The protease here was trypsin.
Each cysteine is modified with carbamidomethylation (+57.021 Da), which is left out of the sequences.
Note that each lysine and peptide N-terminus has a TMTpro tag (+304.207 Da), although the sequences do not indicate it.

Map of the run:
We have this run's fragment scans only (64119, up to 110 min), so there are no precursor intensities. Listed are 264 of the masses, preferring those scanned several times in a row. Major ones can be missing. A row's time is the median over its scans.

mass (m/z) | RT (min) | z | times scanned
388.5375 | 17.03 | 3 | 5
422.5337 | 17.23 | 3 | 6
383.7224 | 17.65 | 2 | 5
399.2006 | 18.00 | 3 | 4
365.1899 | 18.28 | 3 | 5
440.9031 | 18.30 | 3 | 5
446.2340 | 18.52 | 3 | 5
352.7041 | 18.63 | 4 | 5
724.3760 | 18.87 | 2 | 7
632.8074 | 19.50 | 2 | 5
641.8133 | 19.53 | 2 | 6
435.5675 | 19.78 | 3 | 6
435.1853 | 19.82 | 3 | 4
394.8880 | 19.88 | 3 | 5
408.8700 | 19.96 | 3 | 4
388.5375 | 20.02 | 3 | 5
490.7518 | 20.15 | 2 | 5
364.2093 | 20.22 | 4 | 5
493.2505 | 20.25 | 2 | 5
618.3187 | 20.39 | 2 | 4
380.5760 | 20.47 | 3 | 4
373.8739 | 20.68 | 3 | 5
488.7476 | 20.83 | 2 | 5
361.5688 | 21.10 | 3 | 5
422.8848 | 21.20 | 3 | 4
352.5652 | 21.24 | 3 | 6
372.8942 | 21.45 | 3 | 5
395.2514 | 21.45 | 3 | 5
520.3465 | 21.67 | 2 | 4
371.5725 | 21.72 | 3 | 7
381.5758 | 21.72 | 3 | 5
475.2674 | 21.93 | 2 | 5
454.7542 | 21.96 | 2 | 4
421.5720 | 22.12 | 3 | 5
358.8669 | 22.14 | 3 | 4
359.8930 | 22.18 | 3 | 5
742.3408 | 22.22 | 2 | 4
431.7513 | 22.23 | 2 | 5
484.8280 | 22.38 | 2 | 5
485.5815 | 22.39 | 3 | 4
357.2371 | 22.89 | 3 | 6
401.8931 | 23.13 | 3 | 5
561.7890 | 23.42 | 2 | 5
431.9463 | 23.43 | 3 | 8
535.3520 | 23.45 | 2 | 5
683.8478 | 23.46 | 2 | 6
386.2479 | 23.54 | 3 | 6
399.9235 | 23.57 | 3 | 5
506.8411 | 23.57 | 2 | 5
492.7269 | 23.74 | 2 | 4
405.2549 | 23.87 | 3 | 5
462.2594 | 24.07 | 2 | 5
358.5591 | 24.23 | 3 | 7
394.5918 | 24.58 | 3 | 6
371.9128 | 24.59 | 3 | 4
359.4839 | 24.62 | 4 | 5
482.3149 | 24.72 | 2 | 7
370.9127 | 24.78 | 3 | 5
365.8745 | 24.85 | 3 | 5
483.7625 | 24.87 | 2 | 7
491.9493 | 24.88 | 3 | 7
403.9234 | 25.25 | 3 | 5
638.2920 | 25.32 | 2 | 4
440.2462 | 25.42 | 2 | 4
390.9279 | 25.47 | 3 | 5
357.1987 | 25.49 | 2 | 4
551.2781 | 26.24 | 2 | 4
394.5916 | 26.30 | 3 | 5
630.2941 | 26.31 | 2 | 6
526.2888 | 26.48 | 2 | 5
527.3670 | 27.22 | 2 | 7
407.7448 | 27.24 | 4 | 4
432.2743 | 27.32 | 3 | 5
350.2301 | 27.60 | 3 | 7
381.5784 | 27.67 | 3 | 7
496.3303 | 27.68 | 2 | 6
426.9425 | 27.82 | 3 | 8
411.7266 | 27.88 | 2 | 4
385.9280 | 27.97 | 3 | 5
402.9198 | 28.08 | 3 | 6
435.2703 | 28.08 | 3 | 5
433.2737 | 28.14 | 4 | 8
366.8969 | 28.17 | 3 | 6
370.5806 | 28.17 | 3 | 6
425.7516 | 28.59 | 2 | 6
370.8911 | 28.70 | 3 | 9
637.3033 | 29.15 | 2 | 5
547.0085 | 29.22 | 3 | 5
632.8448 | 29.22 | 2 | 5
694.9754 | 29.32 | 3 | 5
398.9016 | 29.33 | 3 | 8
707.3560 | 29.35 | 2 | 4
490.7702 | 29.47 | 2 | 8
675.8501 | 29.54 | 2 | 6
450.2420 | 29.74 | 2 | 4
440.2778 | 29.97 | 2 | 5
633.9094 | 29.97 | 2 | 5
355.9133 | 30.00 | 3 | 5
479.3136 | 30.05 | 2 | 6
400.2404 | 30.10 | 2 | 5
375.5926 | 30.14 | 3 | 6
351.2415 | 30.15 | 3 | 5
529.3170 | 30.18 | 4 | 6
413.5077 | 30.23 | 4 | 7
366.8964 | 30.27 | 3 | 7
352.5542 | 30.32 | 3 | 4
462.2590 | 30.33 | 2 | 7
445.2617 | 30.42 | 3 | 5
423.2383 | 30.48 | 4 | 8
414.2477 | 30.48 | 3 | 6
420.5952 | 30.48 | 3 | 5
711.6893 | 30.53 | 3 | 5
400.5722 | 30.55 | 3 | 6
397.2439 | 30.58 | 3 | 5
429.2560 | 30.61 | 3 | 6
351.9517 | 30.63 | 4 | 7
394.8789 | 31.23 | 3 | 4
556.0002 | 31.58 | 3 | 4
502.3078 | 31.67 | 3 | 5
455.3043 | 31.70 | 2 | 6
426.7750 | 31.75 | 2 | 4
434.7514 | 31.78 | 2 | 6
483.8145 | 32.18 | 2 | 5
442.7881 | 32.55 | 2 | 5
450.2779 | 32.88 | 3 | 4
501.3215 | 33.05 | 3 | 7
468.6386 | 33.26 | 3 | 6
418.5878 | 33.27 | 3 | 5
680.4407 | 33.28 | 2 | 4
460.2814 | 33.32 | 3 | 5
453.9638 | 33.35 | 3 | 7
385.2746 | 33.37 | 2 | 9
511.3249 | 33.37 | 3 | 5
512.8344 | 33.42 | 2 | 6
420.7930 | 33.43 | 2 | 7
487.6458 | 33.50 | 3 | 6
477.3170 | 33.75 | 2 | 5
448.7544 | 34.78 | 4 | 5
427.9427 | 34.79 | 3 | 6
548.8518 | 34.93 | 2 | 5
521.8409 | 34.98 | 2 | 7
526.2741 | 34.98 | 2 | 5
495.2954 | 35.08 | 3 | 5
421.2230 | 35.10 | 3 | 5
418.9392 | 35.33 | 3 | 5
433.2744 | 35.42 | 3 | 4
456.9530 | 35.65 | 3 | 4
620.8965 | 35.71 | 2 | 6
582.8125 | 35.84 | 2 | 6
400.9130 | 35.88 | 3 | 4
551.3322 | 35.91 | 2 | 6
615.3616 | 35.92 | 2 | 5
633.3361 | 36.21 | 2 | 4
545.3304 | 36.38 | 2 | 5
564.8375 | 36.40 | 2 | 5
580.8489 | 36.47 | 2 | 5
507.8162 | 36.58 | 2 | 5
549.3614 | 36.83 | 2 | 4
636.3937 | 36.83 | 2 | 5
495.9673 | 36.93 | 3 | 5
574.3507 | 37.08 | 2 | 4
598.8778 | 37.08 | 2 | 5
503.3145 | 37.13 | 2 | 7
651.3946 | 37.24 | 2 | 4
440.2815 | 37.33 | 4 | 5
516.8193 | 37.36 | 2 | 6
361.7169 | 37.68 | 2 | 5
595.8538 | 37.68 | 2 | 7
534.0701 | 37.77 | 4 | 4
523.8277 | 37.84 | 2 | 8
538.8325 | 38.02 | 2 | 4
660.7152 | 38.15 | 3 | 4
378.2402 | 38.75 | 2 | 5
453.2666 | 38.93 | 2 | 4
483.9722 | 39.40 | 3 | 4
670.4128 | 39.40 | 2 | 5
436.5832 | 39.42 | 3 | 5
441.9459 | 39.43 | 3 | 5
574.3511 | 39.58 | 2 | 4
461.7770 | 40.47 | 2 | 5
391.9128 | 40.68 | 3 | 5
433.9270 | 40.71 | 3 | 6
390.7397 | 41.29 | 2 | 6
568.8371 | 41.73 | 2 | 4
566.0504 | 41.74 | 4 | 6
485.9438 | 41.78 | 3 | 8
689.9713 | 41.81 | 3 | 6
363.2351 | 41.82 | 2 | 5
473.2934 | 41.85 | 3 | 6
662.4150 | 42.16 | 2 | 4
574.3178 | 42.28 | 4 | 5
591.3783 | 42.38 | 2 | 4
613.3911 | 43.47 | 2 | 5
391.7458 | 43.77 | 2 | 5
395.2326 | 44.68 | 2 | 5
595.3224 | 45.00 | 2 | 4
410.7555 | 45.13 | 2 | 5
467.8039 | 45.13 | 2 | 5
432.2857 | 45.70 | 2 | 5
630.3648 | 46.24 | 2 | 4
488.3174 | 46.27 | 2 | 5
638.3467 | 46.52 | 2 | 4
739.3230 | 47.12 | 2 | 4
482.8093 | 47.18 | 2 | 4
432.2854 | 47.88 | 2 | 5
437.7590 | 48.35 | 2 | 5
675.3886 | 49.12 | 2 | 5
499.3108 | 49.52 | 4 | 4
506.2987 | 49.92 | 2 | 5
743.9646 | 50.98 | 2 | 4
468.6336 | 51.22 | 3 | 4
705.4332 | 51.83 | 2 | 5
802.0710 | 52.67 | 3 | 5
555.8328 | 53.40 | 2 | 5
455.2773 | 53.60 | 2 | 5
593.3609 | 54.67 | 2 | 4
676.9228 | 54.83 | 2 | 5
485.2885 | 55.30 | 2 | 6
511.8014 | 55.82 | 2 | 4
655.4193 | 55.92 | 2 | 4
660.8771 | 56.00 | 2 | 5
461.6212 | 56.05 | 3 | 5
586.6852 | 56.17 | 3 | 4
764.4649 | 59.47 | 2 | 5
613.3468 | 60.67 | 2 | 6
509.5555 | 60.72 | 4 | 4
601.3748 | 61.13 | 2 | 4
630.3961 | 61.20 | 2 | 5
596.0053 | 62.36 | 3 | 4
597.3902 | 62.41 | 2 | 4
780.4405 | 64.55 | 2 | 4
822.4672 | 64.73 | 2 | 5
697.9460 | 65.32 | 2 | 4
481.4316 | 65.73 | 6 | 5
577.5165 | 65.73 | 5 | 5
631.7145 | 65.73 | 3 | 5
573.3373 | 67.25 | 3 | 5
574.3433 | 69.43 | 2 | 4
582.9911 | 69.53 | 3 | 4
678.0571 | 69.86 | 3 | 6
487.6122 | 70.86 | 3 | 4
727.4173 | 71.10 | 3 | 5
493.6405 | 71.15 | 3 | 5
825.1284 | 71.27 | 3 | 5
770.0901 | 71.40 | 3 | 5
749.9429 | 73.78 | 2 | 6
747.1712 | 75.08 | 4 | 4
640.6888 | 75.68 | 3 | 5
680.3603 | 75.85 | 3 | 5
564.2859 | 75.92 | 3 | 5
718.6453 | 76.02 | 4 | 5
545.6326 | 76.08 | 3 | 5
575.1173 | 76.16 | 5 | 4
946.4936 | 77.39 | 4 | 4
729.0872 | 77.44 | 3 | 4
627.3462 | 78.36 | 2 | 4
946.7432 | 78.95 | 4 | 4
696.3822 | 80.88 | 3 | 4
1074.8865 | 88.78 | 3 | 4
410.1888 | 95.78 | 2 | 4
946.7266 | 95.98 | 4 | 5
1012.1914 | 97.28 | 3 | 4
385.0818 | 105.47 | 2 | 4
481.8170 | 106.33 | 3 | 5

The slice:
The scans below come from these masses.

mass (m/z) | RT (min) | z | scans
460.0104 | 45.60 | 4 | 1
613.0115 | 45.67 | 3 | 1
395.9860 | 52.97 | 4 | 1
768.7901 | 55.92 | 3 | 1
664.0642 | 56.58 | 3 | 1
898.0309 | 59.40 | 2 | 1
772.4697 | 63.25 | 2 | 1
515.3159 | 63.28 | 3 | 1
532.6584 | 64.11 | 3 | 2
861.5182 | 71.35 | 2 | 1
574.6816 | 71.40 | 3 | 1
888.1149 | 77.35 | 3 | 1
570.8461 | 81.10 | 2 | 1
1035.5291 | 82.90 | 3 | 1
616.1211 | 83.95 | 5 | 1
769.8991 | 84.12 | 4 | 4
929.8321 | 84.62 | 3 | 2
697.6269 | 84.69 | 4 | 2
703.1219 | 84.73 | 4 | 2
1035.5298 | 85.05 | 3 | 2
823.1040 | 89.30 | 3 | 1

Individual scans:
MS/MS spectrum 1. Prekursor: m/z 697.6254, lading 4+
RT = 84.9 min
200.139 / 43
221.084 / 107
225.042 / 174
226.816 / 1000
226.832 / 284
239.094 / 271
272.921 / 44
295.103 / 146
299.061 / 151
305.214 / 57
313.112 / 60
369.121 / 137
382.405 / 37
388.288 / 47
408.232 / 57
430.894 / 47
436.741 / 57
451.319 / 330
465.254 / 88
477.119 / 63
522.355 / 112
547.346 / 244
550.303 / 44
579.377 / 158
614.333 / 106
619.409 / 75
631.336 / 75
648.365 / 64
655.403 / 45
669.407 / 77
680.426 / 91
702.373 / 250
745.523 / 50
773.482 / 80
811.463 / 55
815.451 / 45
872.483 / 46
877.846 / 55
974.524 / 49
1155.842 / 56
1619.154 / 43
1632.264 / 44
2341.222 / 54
Candidate: GPDGALGGANLGTSDLLYMTGAK [probable, 90%]
Ion assignments:
305.214  intact tag
451.319  y1
522.355  y2
579.377  y3
631.336  b4
680.426  y4
702.373  b5
811.463  y5
815.451  b6
872.483  b7
974.524  y6

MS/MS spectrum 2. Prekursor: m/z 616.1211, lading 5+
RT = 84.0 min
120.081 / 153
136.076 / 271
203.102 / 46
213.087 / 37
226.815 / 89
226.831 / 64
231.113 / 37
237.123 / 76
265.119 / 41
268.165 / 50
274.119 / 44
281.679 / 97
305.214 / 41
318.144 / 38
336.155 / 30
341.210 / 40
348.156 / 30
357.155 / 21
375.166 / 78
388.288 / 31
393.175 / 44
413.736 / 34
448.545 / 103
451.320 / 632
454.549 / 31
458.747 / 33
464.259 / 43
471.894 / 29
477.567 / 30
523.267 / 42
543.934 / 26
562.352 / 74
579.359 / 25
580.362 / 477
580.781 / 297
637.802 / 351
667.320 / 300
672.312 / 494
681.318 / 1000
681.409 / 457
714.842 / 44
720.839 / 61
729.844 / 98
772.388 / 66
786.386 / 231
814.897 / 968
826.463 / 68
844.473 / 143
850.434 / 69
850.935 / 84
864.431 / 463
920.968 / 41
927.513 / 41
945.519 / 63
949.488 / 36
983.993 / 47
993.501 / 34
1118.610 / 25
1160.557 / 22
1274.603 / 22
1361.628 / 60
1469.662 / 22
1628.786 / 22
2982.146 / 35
Candidate: YRYEEDNSPLGVIGSFTYTEK [secure, 99%]
Ion assignments:
120.081  immonium F
136.076  immonium Y
237.123  int TY-CO
265.119  int TY
268.165  int PLG
281.679  y2-H2O++
305.214  intact tag
318.144  int SFT-H2O
336.155  int SFT
341.210  y3++
393.175  int GSFT
413.736  y4-H2O++
451.320  y1
458.747  b4++
464.259  y5-H2O++
523.267  b5++
562.352  y2-H2O
580.362  y2
580.781  b6++
637.802  b7++
672.312  b8-H2O++
681.318  b8++
681.409  y3
720.839  b9-H2O++
729.844  b9++
786.386  b10++
814.897  b11++
826.463  y4-H2O
844.473  y4
864.431  b12++
920.968  b13++
927.513  y5-H2O
945.519  y5
949.488  b14++
983.993  b15-H2O++
1160.557  b6
1274.603  b7
1361.628  b8
1628.786  b11

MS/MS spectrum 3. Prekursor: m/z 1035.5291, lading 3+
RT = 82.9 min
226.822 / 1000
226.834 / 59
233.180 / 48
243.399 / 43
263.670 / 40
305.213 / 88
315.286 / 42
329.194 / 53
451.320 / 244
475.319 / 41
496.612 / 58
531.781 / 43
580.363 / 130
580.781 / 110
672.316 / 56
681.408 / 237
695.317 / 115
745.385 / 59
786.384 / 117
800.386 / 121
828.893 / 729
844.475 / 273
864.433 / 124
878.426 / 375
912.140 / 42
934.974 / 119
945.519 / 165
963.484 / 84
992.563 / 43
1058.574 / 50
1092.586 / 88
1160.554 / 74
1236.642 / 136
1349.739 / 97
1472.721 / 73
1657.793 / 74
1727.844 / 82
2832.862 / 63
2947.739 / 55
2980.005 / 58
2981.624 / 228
Relative to scan 2, this peptide measures about 28.00 Da heavier. The peaks in common include that scan's b6, b6++, y1, y2, y3, y4 and y5. Shifted by that mass, divided by the ion's charge: scan 2's b8++ to 695.317, b10++ to 800.386, b11++ to 828.893, b12++ to 878.426, b13++ to 934.974.
Candidate: YRYEEDNS[Formyl]PLGVIGSFTYTEK [probable, 90%]
Ion assignments:
305.213  intact tag
451.320  y1
580.363  y2
580.781  b6++
681.408  y3
695.317  b8++
800.386  b10++
828.893  b11++
844.475  y4
878.426  b12++
934.974  b13++
945.519  y5
963.484  b14++
1092.586  y6
1160.554  b6
1236.642  y8
1349.739  y9

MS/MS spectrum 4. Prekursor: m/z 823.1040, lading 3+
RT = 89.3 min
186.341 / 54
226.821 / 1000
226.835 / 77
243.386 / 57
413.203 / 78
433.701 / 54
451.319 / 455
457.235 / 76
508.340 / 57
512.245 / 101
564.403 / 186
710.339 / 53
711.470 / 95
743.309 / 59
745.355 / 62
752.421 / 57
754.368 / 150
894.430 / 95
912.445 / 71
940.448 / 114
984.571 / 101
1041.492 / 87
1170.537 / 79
Candidate: YDGGGWTELSLGTDFLK [secure, 99%]
Ion assignments:
451.319  y1
564.403  y2
711.470  y3
754.368  b5
940.448  b6
984.571  y6
1041.492  b7
1170.537  b8

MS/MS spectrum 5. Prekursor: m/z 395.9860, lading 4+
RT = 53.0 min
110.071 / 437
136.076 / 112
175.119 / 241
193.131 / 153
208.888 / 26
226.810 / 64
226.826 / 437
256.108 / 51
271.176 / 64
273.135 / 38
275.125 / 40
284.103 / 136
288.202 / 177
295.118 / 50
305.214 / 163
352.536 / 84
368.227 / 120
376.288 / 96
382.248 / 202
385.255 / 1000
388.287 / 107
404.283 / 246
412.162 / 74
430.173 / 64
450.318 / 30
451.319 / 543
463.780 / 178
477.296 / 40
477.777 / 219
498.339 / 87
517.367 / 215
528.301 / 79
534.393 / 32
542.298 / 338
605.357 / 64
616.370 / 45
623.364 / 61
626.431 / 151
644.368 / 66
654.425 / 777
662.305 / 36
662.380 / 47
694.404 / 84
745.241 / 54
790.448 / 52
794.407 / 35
Candidate: VIHHYEIPLR [secure, 99%]
Ion assignments:
110.071  immonium H
136.076  immonium Y
175.119  y1
193.131  y3++
271.176  y2-NH3
275.125  int HH
288.202  y2
305.214  intact tag
368.227  y3-NH3
376.288  a1
385.255  y3
404.283  b1
412.162  int HYE-H2O
430.173  int HYE
477.777  b5++
498.339  y4
517.367  b2
542.298  b6++
626.431  a3
654.425  b3
790.448  y6

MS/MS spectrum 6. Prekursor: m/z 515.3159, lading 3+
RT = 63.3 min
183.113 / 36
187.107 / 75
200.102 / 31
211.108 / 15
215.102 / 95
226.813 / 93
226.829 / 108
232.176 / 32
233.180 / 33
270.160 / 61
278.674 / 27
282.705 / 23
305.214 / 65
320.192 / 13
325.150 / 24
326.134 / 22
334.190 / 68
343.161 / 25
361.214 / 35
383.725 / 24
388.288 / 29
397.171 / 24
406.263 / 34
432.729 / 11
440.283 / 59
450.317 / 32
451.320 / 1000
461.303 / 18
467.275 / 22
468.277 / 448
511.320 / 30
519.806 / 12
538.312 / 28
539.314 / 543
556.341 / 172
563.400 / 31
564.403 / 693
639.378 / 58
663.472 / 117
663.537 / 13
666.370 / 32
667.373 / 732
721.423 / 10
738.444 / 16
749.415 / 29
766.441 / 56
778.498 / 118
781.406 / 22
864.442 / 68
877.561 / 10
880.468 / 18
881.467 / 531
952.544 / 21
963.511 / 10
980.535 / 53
Candidate: YAQVDVIK [secure, 99%]
Ion assignments:
187.107  int VD-CO
200.102  int AQ
215.102  int VD
282.705  y2++
305.214  intact tag
343.161  int QVD
440.283  a1
451.320  y1
468.277  b1
511.320  a2
539.314  b2
564.403  y2
639.378  a3
663.472  y3
667.373  b3
738.444  a4
749.415  b4-NH3
766.441  b4
778.498  y4
864.442  b5-NH3
877.561  y5
881.467  b5
952.544  a6
963.511  b6-NH3
980.535  b6

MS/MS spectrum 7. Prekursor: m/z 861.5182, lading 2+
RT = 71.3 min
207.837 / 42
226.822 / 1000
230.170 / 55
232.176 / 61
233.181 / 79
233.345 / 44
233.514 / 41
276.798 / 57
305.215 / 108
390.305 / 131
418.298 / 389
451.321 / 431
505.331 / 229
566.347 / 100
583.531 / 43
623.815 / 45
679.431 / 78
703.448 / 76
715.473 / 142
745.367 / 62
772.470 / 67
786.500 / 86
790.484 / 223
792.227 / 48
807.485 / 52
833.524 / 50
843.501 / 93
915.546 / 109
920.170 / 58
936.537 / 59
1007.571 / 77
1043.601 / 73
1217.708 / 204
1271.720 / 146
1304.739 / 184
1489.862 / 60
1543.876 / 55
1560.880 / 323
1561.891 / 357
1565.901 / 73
Candidate: LSPIAEQLDK [secure, 99%]
Ion assignments:
305.215  intact tag
390.305  a1
418.298  b1
451.321  y1
505.331  b2
566.347  y2
679.431  y3
715.473  b4
786.500  b5
807.485  y4
915.546  b6
936.537  y5
1007.571  y6
1043.601  b7
1217.708  y8
1271.720  b9
1304.739  y9

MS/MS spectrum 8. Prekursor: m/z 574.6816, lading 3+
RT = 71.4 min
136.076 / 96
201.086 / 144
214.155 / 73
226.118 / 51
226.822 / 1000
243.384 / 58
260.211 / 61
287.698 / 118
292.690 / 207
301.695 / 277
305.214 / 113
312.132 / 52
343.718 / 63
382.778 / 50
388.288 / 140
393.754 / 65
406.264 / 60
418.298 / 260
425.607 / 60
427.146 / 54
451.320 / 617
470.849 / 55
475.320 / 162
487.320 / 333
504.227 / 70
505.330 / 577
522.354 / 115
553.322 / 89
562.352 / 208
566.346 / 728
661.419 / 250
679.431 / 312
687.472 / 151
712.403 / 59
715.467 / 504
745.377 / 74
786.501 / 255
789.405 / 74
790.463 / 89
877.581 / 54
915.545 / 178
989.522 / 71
The same neutral mass as scan 7, in a different charge state and at about the same time. Shared peaks include scan 7's b1, b2, b4, b5, b6, y1, y2 and y3.
Candidate: LSPIAEQLDK [secure, 99%]
Ion assignments:
201.086  int AE
305.214  intact tag
418.298  b1
451.320  y1
487.320  b2-H2O
505.330  b2
566.346  y2
661.419  y3-H2O
679.431  y3
687.472  a4
715.467  b4
786.501  b5
790.463  y4-NH3
915.545  b6

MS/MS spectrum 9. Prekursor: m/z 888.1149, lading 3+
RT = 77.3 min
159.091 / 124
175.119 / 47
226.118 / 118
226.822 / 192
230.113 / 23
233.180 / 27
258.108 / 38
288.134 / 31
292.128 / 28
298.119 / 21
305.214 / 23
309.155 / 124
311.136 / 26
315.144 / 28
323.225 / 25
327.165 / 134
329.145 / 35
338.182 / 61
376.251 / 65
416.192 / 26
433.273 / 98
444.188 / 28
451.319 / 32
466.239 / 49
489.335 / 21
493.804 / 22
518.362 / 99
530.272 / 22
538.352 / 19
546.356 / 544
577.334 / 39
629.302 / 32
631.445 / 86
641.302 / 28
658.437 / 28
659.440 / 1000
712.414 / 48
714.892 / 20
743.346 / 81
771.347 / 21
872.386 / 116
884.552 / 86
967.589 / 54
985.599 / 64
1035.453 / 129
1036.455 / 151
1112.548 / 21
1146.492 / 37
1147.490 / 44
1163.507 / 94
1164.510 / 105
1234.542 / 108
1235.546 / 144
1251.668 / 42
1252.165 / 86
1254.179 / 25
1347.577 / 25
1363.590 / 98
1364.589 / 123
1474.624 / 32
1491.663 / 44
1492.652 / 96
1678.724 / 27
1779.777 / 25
Candidate: AGLIPQTWQEAQYENYQYR [secure, 99%]
Ion assignments:
159.091  immonium W
175.119  y1
226.118  int PQ
230.113  int QT
258.108  int QE
288.134  int TW
292.128  int QY
305.214  intact tag
309.155  int PQT-H2O
311.136  int QEA-H2O
315.144  int WQ
327.165  int PQT
329.145  int QEA
338.182  y2
376.251  b1
416.192  int QTW
433.273  b2
444.188  int WQE
466.239  y3
518.362  a3
546.356  b3
629.302  y4
631.445  a4
641.302  int PQTWQ
659.440  b4
743.346  y5
872.386  y6
884.552  b6
967.589  b7-H2O
985.599  b7
1035.453  y7
1036.455  y7 isotope
1146.492  y8-NH3
1147.490  y8-NH3 isotope
1163.507  y8
1164.510  y8 isotope
1234.542  y9
1235.546  y9 isotope
1363.590  y10
1364.589  y10 isotope
1474.624  y11-NH3

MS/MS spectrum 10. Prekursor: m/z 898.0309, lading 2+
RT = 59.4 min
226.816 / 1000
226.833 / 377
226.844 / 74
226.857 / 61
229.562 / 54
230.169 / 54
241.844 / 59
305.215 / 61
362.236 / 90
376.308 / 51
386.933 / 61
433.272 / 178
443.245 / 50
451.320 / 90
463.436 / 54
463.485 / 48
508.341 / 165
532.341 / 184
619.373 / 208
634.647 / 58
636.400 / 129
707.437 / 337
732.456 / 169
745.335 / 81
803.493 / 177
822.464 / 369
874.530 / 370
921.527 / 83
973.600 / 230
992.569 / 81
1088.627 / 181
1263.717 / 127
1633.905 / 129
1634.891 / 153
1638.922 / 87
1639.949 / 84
Candidate: GAVSLAAVN[Deamidated]AQGK [secure, 99%]
Ion assignments:
305.215  intact tag
362.236  b1
433.272  b2
451.320  y1
508.341  y2
532.341  b3
619.373  b4
636.400  y3
707.437  y4
732.456  b5
803.493  b6
822.464  y5
874.530  b7
921.527  y6
973.600  b8
992.569  y7
1088.627  b9
1263.717  y10

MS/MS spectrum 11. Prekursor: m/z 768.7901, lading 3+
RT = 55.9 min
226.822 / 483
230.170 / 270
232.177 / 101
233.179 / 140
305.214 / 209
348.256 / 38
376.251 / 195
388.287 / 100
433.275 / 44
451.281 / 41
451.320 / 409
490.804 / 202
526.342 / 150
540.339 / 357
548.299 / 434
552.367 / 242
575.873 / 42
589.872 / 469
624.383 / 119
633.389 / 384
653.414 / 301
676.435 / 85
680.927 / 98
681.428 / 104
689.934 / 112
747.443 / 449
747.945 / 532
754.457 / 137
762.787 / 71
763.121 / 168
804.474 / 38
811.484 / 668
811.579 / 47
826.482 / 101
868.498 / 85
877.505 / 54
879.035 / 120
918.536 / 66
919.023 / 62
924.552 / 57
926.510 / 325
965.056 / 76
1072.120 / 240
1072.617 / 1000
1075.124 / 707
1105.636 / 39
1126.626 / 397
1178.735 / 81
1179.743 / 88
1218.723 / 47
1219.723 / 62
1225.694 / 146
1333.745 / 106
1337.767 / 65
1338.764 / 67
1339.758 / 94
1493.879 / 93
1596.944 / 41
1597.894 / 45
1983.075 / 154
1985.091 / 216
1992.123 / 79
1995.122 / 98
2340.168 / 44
Candidate: AGDKVVSIDGTTTK [secure, 99%]
Ion assignments:
305.214  intact tag
348.256  a1
376.251  b1
433.275  b2
451.320  y1
490.804  b4++
540.339  b5++
548.299  b3
552.367  y2
589.872  b6++
624.383  b7-H2O++
633.389  b7++
653.414  y3
680.927  b8-H2O++
681.428  b8-H2O++ isotope
689.934  b8++
747.443  b9++
747.945  b9++ isotope
754.457  y4
762.787  prec-H2O+++
763.121  prec-NH3+++
811.484  y5
826.482  b11++
879.035  y11++
926.510  y6
965.056  y13++
1126.626  y8
1178.735  b6
1179.743  b6 isotope
1225.694  y9
1493.879  b9

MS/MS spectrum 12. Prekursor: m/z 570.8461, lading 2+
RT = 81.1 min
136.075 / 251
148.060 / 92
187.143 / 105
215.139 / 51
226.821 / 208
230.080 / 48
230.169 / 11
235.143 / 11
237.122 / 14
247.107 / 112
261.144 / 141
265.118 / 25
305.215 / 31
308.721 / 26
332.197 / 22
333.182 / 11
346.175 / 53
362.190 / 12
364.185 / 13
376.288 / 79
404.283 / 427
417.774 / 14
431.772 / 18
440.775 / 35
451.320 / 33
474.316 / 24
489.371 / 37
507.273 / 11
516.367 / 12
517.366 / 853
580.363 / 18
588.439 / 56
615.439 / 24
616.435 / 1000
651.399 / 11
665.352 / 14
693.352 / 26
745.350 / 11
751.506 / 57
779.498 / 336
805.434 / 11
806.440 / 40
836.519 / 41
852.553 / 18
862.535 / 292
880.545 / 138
Candidate: VIVYTLE [secure, 99%]
Ion assignments:
136.075  immonium Y
148.060  y1
187.143  int TL-CO
215.139  int TL
237.122  int YT-CO
247.107  int YT-H2O
261.144  y2
265.118  int YT
305.215  intact tag
346.175  int VYT-H2O
362.190  y3
364.185  int VYT
376.288  a1
404.283  b1
489.371  a2
517.366  b2
588.439  a3
616.435  b3
751.506  a4
779.498  b4
852.553  a5
862.535  b5-H2O
880.545  b5

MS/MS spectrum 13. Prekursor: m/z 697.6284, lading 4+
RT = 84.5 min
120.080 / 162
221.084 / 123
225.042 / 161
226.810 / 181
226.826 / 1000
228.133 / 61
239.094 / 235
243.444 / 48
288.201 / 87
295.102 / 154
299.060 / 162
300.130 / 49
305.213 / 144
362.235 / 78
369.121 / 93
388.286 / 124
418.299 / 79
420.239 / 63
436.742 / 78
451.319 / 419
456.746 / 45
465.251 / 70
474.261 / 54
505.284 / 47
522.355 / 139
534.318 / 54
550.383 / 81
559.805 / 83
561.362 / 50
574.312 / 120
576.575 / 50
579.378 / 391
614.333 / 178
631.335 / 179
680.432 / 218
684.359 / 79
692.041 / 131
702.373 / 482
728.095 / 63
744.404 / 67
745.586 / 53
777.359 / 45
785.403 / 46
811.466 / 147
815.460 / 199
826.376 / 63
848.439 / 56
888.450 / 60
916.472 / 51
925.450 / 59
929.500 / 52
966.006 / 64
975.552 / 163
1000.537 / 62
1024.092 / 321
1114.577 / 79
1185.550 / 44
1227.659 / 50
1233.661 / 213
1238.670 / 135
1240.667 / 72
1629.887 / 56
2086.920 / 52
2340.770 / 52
Same precursor as scan 1 and at about the same time. Shared peaks include scan 1's b4, b5, b6, y1, y2, y3, y4 and y5.
Candidate: GPDGALGGANLGTSDLLYMTGAK [secure, 99%]
Ion assignments:
228.133  int LGG
300.130  int GGAN
305.213  intact tag
362.235  b1
451.319  y1
522.355  y2
574.312  b3
579.378  y3
631.335  b4
680.432  y4
684.359  b5-H2O
702.373  b5
811.466  y5
815.460  b6
929.500  b8
1000.537  b9
1114.577  b10
1227.659  b11

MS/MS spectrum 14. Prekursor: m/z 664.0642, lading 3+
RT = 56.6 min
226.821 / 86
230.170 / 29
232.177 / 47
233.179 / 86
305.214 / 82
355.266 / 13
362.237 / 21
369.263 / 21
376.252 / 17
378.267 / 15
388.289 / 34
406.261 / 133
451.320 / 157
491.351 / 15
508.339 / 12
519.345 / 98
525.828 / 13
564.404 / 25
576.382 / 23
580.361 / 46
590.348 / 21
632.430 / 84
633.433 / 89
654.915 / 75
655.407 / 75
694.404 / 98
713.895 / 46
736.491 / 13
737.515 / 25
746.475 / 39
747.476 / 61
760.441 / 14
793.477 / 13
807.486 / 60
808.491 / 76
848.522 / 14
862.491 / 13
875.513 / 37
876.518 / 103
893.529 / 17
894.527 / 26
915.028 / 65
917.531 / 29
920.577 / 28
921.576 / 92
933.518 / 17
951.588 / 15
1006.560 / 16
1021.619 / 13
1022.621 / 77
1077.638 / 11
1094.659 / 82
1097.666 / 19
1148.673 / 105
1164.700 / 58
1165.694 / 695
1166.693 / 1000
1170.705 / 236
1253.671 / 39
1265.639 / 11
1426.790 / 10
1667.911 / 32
Candidate: KPSEFNDIK [probable, 90%]
Ion assignments:
305.214  intact tag
369.263  b1++
451.320  y1
525.828  b4++
564.404  y2
590.348  b5-H2O++
713.895  b7++
737.515  b1
793.477  y4
1253.671  y8
1426.790  b7

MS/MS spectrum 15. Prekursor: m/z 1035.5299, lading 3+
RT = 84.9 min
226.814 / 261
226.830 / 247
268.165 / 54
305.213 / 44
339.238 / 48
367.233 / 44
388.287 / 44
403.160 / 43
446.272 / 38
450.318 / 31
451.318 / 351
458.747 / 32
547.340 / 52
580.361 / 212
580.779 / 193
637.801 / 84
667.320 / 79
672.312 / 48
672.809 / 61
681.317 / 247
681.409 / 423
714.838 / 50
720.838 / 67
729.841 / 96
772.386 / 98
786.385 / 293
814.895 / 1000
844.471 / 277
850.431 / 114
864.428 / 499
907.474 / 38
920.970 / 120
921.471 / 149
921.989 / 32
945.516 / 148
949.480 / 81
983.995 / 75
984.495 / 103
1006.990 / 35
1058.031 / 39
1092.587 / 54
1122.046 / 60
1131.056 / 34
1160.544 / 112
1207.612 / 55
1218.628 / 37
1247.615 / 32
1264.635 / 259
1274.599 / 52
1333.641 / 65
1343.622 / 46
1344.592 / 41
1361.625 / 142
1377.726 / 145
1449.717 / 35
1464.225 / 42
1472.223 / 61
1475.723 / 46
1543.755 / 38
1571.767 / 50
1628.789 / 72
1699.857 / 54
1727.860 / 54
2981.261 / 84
The same precursor as scan 3, but 2 min later. A modification may sit on another residue here, which would move the fragments between the two sites. The peaks in common include that scan's b6, b6++, y1, y2, y3, y4, y5 and y6.
Candidate: YRYEEDNSPLGVIGS[Formyl]FTYTEK [probable, 90%]
Ion assignments:
268.165  int PLG
305.213  intact tag
367.233  int PLGV
451.318  y1
458.747  b4++
580.361  y2
580.779  b6++
637.801  b7++
672.312  b8-H2O++
672.809  b8-NH3++
681.317  b8++
681.409  y3
720.838  b9-H2O++
729.841  b9++
786.385  b10++
814.895  b11++
844.471  y4
864.428  b12++
907.474  y14-NH3++
920.970  b13++
921.471  b13++ isotope
945.516  y5
949.480  b14++
1006.990  b15++
1092.587  y6
1122.046  b17-H2O++
1131.056  b17++
1160.544  b6
1207.612  y7
1247.615  y8-NH3
1264.635  y8
1274.599  b7
1343.622  b8-H2O
1344.592  b8-NH3
1361.625  b8
1377.726  y9
1571.767  b10
1628.789  b11
1699.857  a12
1727.860  b12

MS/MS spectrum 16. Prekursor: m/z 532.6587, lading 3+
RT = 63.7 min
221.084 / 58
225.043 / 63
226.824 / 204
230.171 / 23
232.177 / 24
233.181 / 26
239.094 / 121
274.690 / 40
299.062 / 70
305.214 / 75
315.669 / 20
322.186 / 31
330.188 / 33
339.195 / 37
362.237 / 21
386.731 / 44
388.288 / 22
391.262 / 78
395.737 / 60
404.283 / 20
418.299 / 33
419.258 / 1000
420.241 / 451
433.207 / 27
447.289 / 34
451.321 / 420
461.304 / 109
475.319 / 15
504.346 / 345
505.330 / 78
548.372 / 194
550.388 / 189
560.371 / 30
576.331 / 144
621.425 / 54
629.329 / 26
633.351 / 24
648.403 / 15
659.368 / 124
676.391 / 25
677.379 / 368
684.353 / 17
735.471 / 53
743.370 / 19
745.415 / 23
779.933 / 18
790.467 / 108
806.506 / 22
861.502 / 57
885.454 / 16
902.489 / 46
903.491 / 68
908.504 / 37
Candidate: GVN[Deamidated]TLANAVK [secure, 99%]
Ion assignments:
305.214  intact tag
362.237  b1
451.321  y1
461.304  b2
550.388  y2
576.331  b3
621.425  y3
659.368  b4-H2O
677.379  b4
735.471  y4
790.467  b5
806.506  y5
861.502  b6

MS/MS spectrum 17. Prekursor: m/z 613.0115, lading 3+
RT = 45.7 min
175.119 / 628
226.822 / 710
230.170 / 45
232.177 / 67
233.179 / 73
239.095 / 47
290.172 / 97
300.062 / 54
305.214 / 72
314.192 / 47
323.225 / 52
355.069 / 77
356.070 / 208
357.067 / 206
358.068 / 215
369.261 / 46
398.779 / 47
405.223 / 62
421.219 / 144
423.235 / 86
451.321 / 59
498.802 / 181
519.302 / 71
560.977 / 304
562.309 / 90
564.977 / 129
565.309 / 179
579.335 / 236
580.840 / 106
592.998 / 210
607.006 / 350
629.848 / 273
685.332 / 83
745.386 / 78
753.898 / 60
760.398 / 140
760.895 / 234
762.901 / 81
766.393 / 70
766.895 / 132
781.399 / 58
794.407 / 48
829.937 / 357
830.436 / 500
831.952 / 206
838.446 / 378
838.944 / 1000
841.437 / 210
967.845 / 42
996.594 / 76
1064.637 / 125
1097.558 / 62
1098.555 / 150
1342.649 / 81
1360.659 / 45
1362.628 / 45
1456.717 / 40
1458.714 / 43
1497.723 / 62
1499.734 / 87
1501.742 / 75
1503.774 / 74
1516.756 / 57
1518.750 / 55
Candidate: KSGDFDTFRR [secure, 99%]
Ion assignments:
175.119  y1
290.172  y4++
305.214  intact tag
314.192  y2-NH3
369.261  b1++
405.223  int TFR
421.219  y6++
498.802  b4++
562.309  y4-NH3
579.335  y4
607.006  prec-H2O+++
629.848  b6++
745.386  b8-NH3++
753.898  b8++
831.952  b9++
841.437  y6
996.594  b4

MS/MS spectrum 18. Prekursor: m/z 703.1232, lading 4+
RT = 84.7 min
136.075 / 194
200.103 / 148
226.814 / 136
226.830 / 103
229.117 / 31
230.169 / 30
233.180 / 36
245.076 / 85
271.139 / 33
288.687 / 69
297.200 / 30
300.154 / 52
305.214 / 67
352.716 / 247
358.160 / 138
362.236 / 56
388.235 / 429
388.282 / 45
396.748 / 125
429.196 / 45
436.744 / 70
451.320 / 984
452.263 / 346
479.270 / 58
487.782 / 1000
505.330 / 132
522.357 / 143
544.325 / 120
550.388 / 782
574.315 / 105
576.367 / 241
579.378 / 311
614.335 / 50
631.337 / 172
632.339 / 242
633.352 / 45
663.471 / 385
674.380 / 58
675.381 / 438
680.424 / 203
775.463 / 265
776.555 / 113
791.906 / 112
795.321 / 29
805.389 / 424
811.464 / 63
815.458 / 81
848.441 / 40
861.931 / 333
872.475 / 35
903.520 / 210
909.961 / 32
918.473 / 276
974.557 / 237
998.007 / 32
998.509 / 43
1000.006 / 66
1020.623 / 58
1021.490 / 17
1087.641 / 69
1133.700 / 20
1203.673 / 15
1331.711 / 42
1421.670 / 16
Compared with scan 13, this peptide measures about 21.98 Da heavier. The peaks in common include that scan's b3, b4, b6, y1, y2, y3, y4 and y5.
Candidate: GPDGALGGANLGTSDLLYMTGAK with a sodium ion in place of a proton (+21.982 Da) (unlocalised) [probable, 90%]
Ion assignments:
136.075  immonium Y
305.214  intact tag
362.236  b1
451.320  y1
505.330  y2-NH3
522.357  y2
574.315  b3
579.378  y3
631.337  b4
680.424  y4
791.906  y12++
811.464  y5
815.458  b6
848.441  y13++
872.475  b7
998.007  y17++
998.509  y17++ isotope

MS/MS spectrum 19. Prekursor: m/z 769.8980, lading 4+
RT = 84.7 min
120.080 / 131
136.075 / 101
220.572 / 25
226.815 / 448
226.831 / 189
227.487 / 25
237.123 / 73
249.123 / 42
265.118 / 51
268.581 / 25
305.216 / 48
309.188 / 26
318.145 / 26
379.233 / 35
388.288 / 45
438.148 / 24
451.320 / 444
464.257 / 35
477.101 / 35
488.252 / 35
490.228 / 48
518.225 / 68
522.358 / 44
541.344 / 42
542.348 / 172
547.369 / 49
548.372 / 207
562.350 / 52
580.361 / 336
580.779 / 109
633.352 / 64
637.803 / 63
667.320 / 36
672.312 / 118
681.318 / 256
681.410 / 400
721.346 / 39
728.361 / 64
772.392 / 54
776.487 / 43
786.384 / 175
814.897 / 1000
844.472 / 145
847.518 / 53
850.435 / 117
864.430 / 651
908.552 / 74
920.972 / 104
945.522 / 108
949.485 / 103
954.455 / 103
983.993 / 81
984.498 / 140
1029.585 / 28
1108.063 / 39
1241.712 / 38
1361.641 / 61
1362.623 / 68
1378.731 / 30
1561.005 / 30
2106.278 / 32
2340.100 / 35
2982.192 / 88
Same neutral mass as scan 2, at another charge. Recurring here: scan 2's b12++, b13++, b14++, y1, y2, y3, y4 and y5.
Candidate: YRYEEDNSPLGVIGSFTYTEK [secure, 99%]
Ion assignments:
120.080  immonium F
136.075  immonium Y
237.123  int TY-CO
249.123  int FT
265.118  int TY
305.216  intact tag
451.320  y1
464.257  y5-H2O++
562.350  y2-H2O
580.361  y2
580.779  b6++
637.803  b7++
672.312  b8-H2O++
681.318  b8++
681.410  y3
786.384  b10++
814.897  b11++
844.472  y4
864.430  b12++
920.972  b13++
945.522  y5
949.485  b14++
983.993  b15-H2O++
984.498  b15-H2O++ isotope
1108.063  b17-H2O++
1361.641  b8
Likely also present: M[Oxidation]EFPEPVISIAVEPK/3 at m/z 770.77, with y2 548.372, b3 728.361, y4 776.487, y5 847.518, b5 954.455

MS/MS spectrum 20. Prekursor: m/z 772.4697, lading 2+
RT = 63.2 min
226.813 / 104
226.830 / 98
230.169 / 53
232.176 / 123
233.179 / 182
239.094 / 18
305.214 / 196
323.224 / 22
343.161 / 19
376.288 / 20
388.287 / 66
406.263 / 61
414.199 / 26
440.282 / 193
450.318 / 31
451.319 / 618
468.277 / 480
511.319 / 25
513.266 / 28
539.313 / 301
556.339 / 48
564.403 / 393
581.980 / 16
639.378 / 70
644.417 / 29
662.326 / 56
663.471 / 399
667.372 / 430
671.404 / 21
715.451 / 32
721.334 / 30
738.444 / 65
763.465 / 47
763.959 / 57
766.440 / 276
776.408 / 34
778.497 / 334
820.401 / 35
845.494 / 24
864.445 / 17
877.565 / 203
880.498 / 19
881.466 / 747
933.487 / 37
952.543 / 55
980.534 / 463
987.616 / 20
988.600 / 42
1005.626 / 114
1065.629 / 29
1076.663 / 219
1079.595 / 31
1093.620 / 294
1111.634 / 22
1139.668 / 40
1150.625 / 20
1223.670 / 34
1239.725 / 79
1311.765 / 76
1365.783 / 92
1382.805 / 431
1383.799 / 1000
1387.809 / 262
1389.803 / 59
Same neutral mass as scan 6, in a different charge state and at about the same time. The peaks in common include scan 6's b4, b5, b6, y1, y2, y3, y4 and y5.
Candidate: YAQVDVIK [secure, 99%]
Ion assignments:
305.214  intact tag
343.161  int QVD
414.199  int AQVD
440.282  a1
451.319  y1
468.277  b1
511.319  a2
539.313  b2
564.403  y2
639.378  a3
663.471  y3
667.372  b3
738.444  a4
763.465  prec-H2O++
763.959  prec-NH3++
766.440  b4
778.497  y4
864.445  b5-NH3
877.565  y5
881.466  b5
952.543  a6
980.534  b6
987.616  y6-H2O
988.600  y6-NH3
1005.626  y6
1065.629  a7
1076.663  y7
1093.620  b7

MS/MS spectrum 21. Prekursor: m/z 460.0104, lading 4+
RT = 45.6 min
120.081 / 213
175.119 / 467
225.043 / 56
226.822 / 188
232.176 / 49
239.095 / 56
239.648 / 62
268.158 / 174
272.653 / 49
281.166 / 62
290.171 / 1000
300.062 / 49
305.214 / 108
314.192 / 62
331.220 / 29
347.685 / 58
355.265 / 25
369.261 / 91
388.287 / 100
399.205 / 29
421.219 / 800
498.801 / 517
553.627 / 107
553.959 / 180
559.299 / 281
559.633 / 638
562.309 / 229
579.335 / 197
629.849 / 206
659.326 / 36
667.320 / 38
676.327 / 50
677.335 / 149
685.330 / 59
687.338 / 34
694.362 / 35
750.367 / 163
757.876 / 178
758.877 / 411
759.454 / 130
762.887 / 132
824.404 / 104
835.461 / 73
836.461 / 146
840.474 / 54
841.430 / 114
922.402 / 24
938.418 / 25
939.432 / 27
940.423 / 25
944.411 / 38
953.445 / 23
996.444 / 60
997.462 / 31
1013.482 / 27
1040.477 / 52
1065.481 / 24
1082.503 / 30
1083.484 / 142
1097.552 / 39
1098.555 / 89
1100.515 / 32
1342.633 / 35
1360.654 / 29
Same neutral mass as scan 17, at another charge and at about the same time. The peaks in common include scan 17's b1++, b4++, b6++, y1, y4, y4++, y6 and y6++.
Candidate: KSGDFDTFRR [secure, 99%]
Ion assignments:
120.081  immonium F
175.119  y1
239.648  y3++
281.166  y4-H2O++
290.171  y4++
305.214  intact tag
314.192  y2-NH3
331.220  y2
347.685  y5++
369.261  b1++
421.219  y6++
498.801  b4++
562.309  y4-NH3
579.335  y4
629.849  b6++
677.335  y5-NH3
694.362  y5
824.404  y6-NH3
841.430  y6
939.432  y7-NH3
996.444  y8-NH3
1013.482  y8
1082.503  y9-H2O
1083.484  y9-NH3
1100.515  y9

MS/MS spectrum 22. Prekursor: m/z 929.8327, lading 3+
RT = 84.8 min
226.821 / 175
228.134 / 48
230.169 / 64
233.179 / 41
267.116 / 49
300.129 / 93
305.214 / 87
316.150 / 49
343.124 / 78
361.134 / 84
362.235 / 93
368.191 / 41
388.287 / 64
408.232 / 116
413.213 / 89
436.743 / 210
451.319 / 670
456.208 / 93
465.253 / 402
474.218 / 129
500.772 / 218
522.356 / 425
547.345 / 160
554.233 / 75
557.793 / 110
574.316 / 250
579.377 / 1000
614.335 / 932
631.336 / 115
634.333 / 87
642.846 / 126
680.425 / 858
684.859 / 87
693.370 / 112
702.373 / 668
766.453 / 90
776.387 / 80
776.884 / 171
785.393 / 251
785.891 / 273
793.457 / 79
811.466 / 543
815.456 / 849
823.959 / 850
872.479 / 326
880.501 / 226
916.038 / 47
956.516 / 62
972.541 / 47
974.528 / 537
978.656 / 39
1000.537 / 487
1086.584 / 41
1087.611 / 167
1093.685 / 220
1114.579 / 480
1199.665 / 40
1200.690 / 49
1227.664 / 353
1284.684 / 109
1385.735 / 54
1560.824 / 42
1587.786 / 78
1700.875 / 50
Same neutral mass as scan 1, at another charge and at about the same time. The peaks in common include that scan's b6, b7, y1, y2, y3, y4, y5 and y6.
Candidate: GPDGALGGANLGTSDLLYMTGAK [secure, 99%]
Ion assignments:
228.134  int NL
300.129  int GGAN
305.214  intact tag
316.150  int SDL
361.134  int GTSD
362.235  b1
451.319  y1
522.356  y2
574.316  b3
579.377  y3
631.336  b4
680.425  y4
693.370  y10-NH3++
702.373  b5
793.457  y5-H2O
811.466  y5
815.456  b6
872.479  b7
956.516  y6-H2O
972.541  a9
974.528  y6
1000.537  b9
1086.584  a10
1087.611  y7
1114.579  b10
1199.665  a11
1200.690  y8
1227.664  b11
1284.684  b12
1385.735  b13
1560.824  y12
1587.786  b15
1700.875  b16

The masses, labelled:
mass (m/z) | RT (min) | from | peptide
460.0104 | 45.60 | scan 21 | KSGDFDTFRR
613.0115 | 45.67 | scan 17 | KSGDFDTFRR
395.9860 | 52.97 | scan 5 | VIHHYEIPLR
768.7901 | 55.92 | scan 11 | AGDKVVSIDGTTTK
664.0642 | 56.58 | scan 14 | KPSEFNDIK
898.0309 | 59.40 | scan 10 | GAVSLAAVN[Deamidated]AQGK
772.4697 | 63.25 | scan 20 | YAQVDVIK
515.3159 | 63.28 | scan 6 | YAQVDVIK
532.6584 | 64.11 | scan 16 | GVN[Deamidated]TLANAVK
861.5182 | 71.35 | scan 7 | LSPIAEQLDK
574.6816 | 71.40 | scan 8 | LSPIAEQLDK
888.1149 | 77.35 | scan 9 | AGLIPQTWQEAQYENYQYR
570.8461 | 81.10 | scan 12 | VIVYTLE
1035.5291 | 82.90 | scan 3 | YRYEEDNS[Formyl]PLGVIGSFTYTEK
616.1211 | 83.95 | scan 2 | YRYEEDNSPLGVIGSFTYTEK
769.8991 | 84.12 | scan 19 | YRYEEDNSPLGVIGSFTYTEK
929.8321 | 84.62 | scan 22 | GPDGALGGANLGTSDLLYMTGAK
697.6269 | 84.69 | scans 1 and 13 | GPDGALGGANLGTSDLLYMTGAK
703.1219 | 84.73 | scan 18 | GPDGALGGANLGTSDLLYMTGAK with a sodium ion in place of a proton (+21.982 Da) (unlocalised)
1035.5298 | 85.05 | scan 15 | YRYEEDNSPLGVIGS[Formyl]FTYTEK
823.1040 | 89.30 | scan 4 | YDGGGWTELSLGTDFLK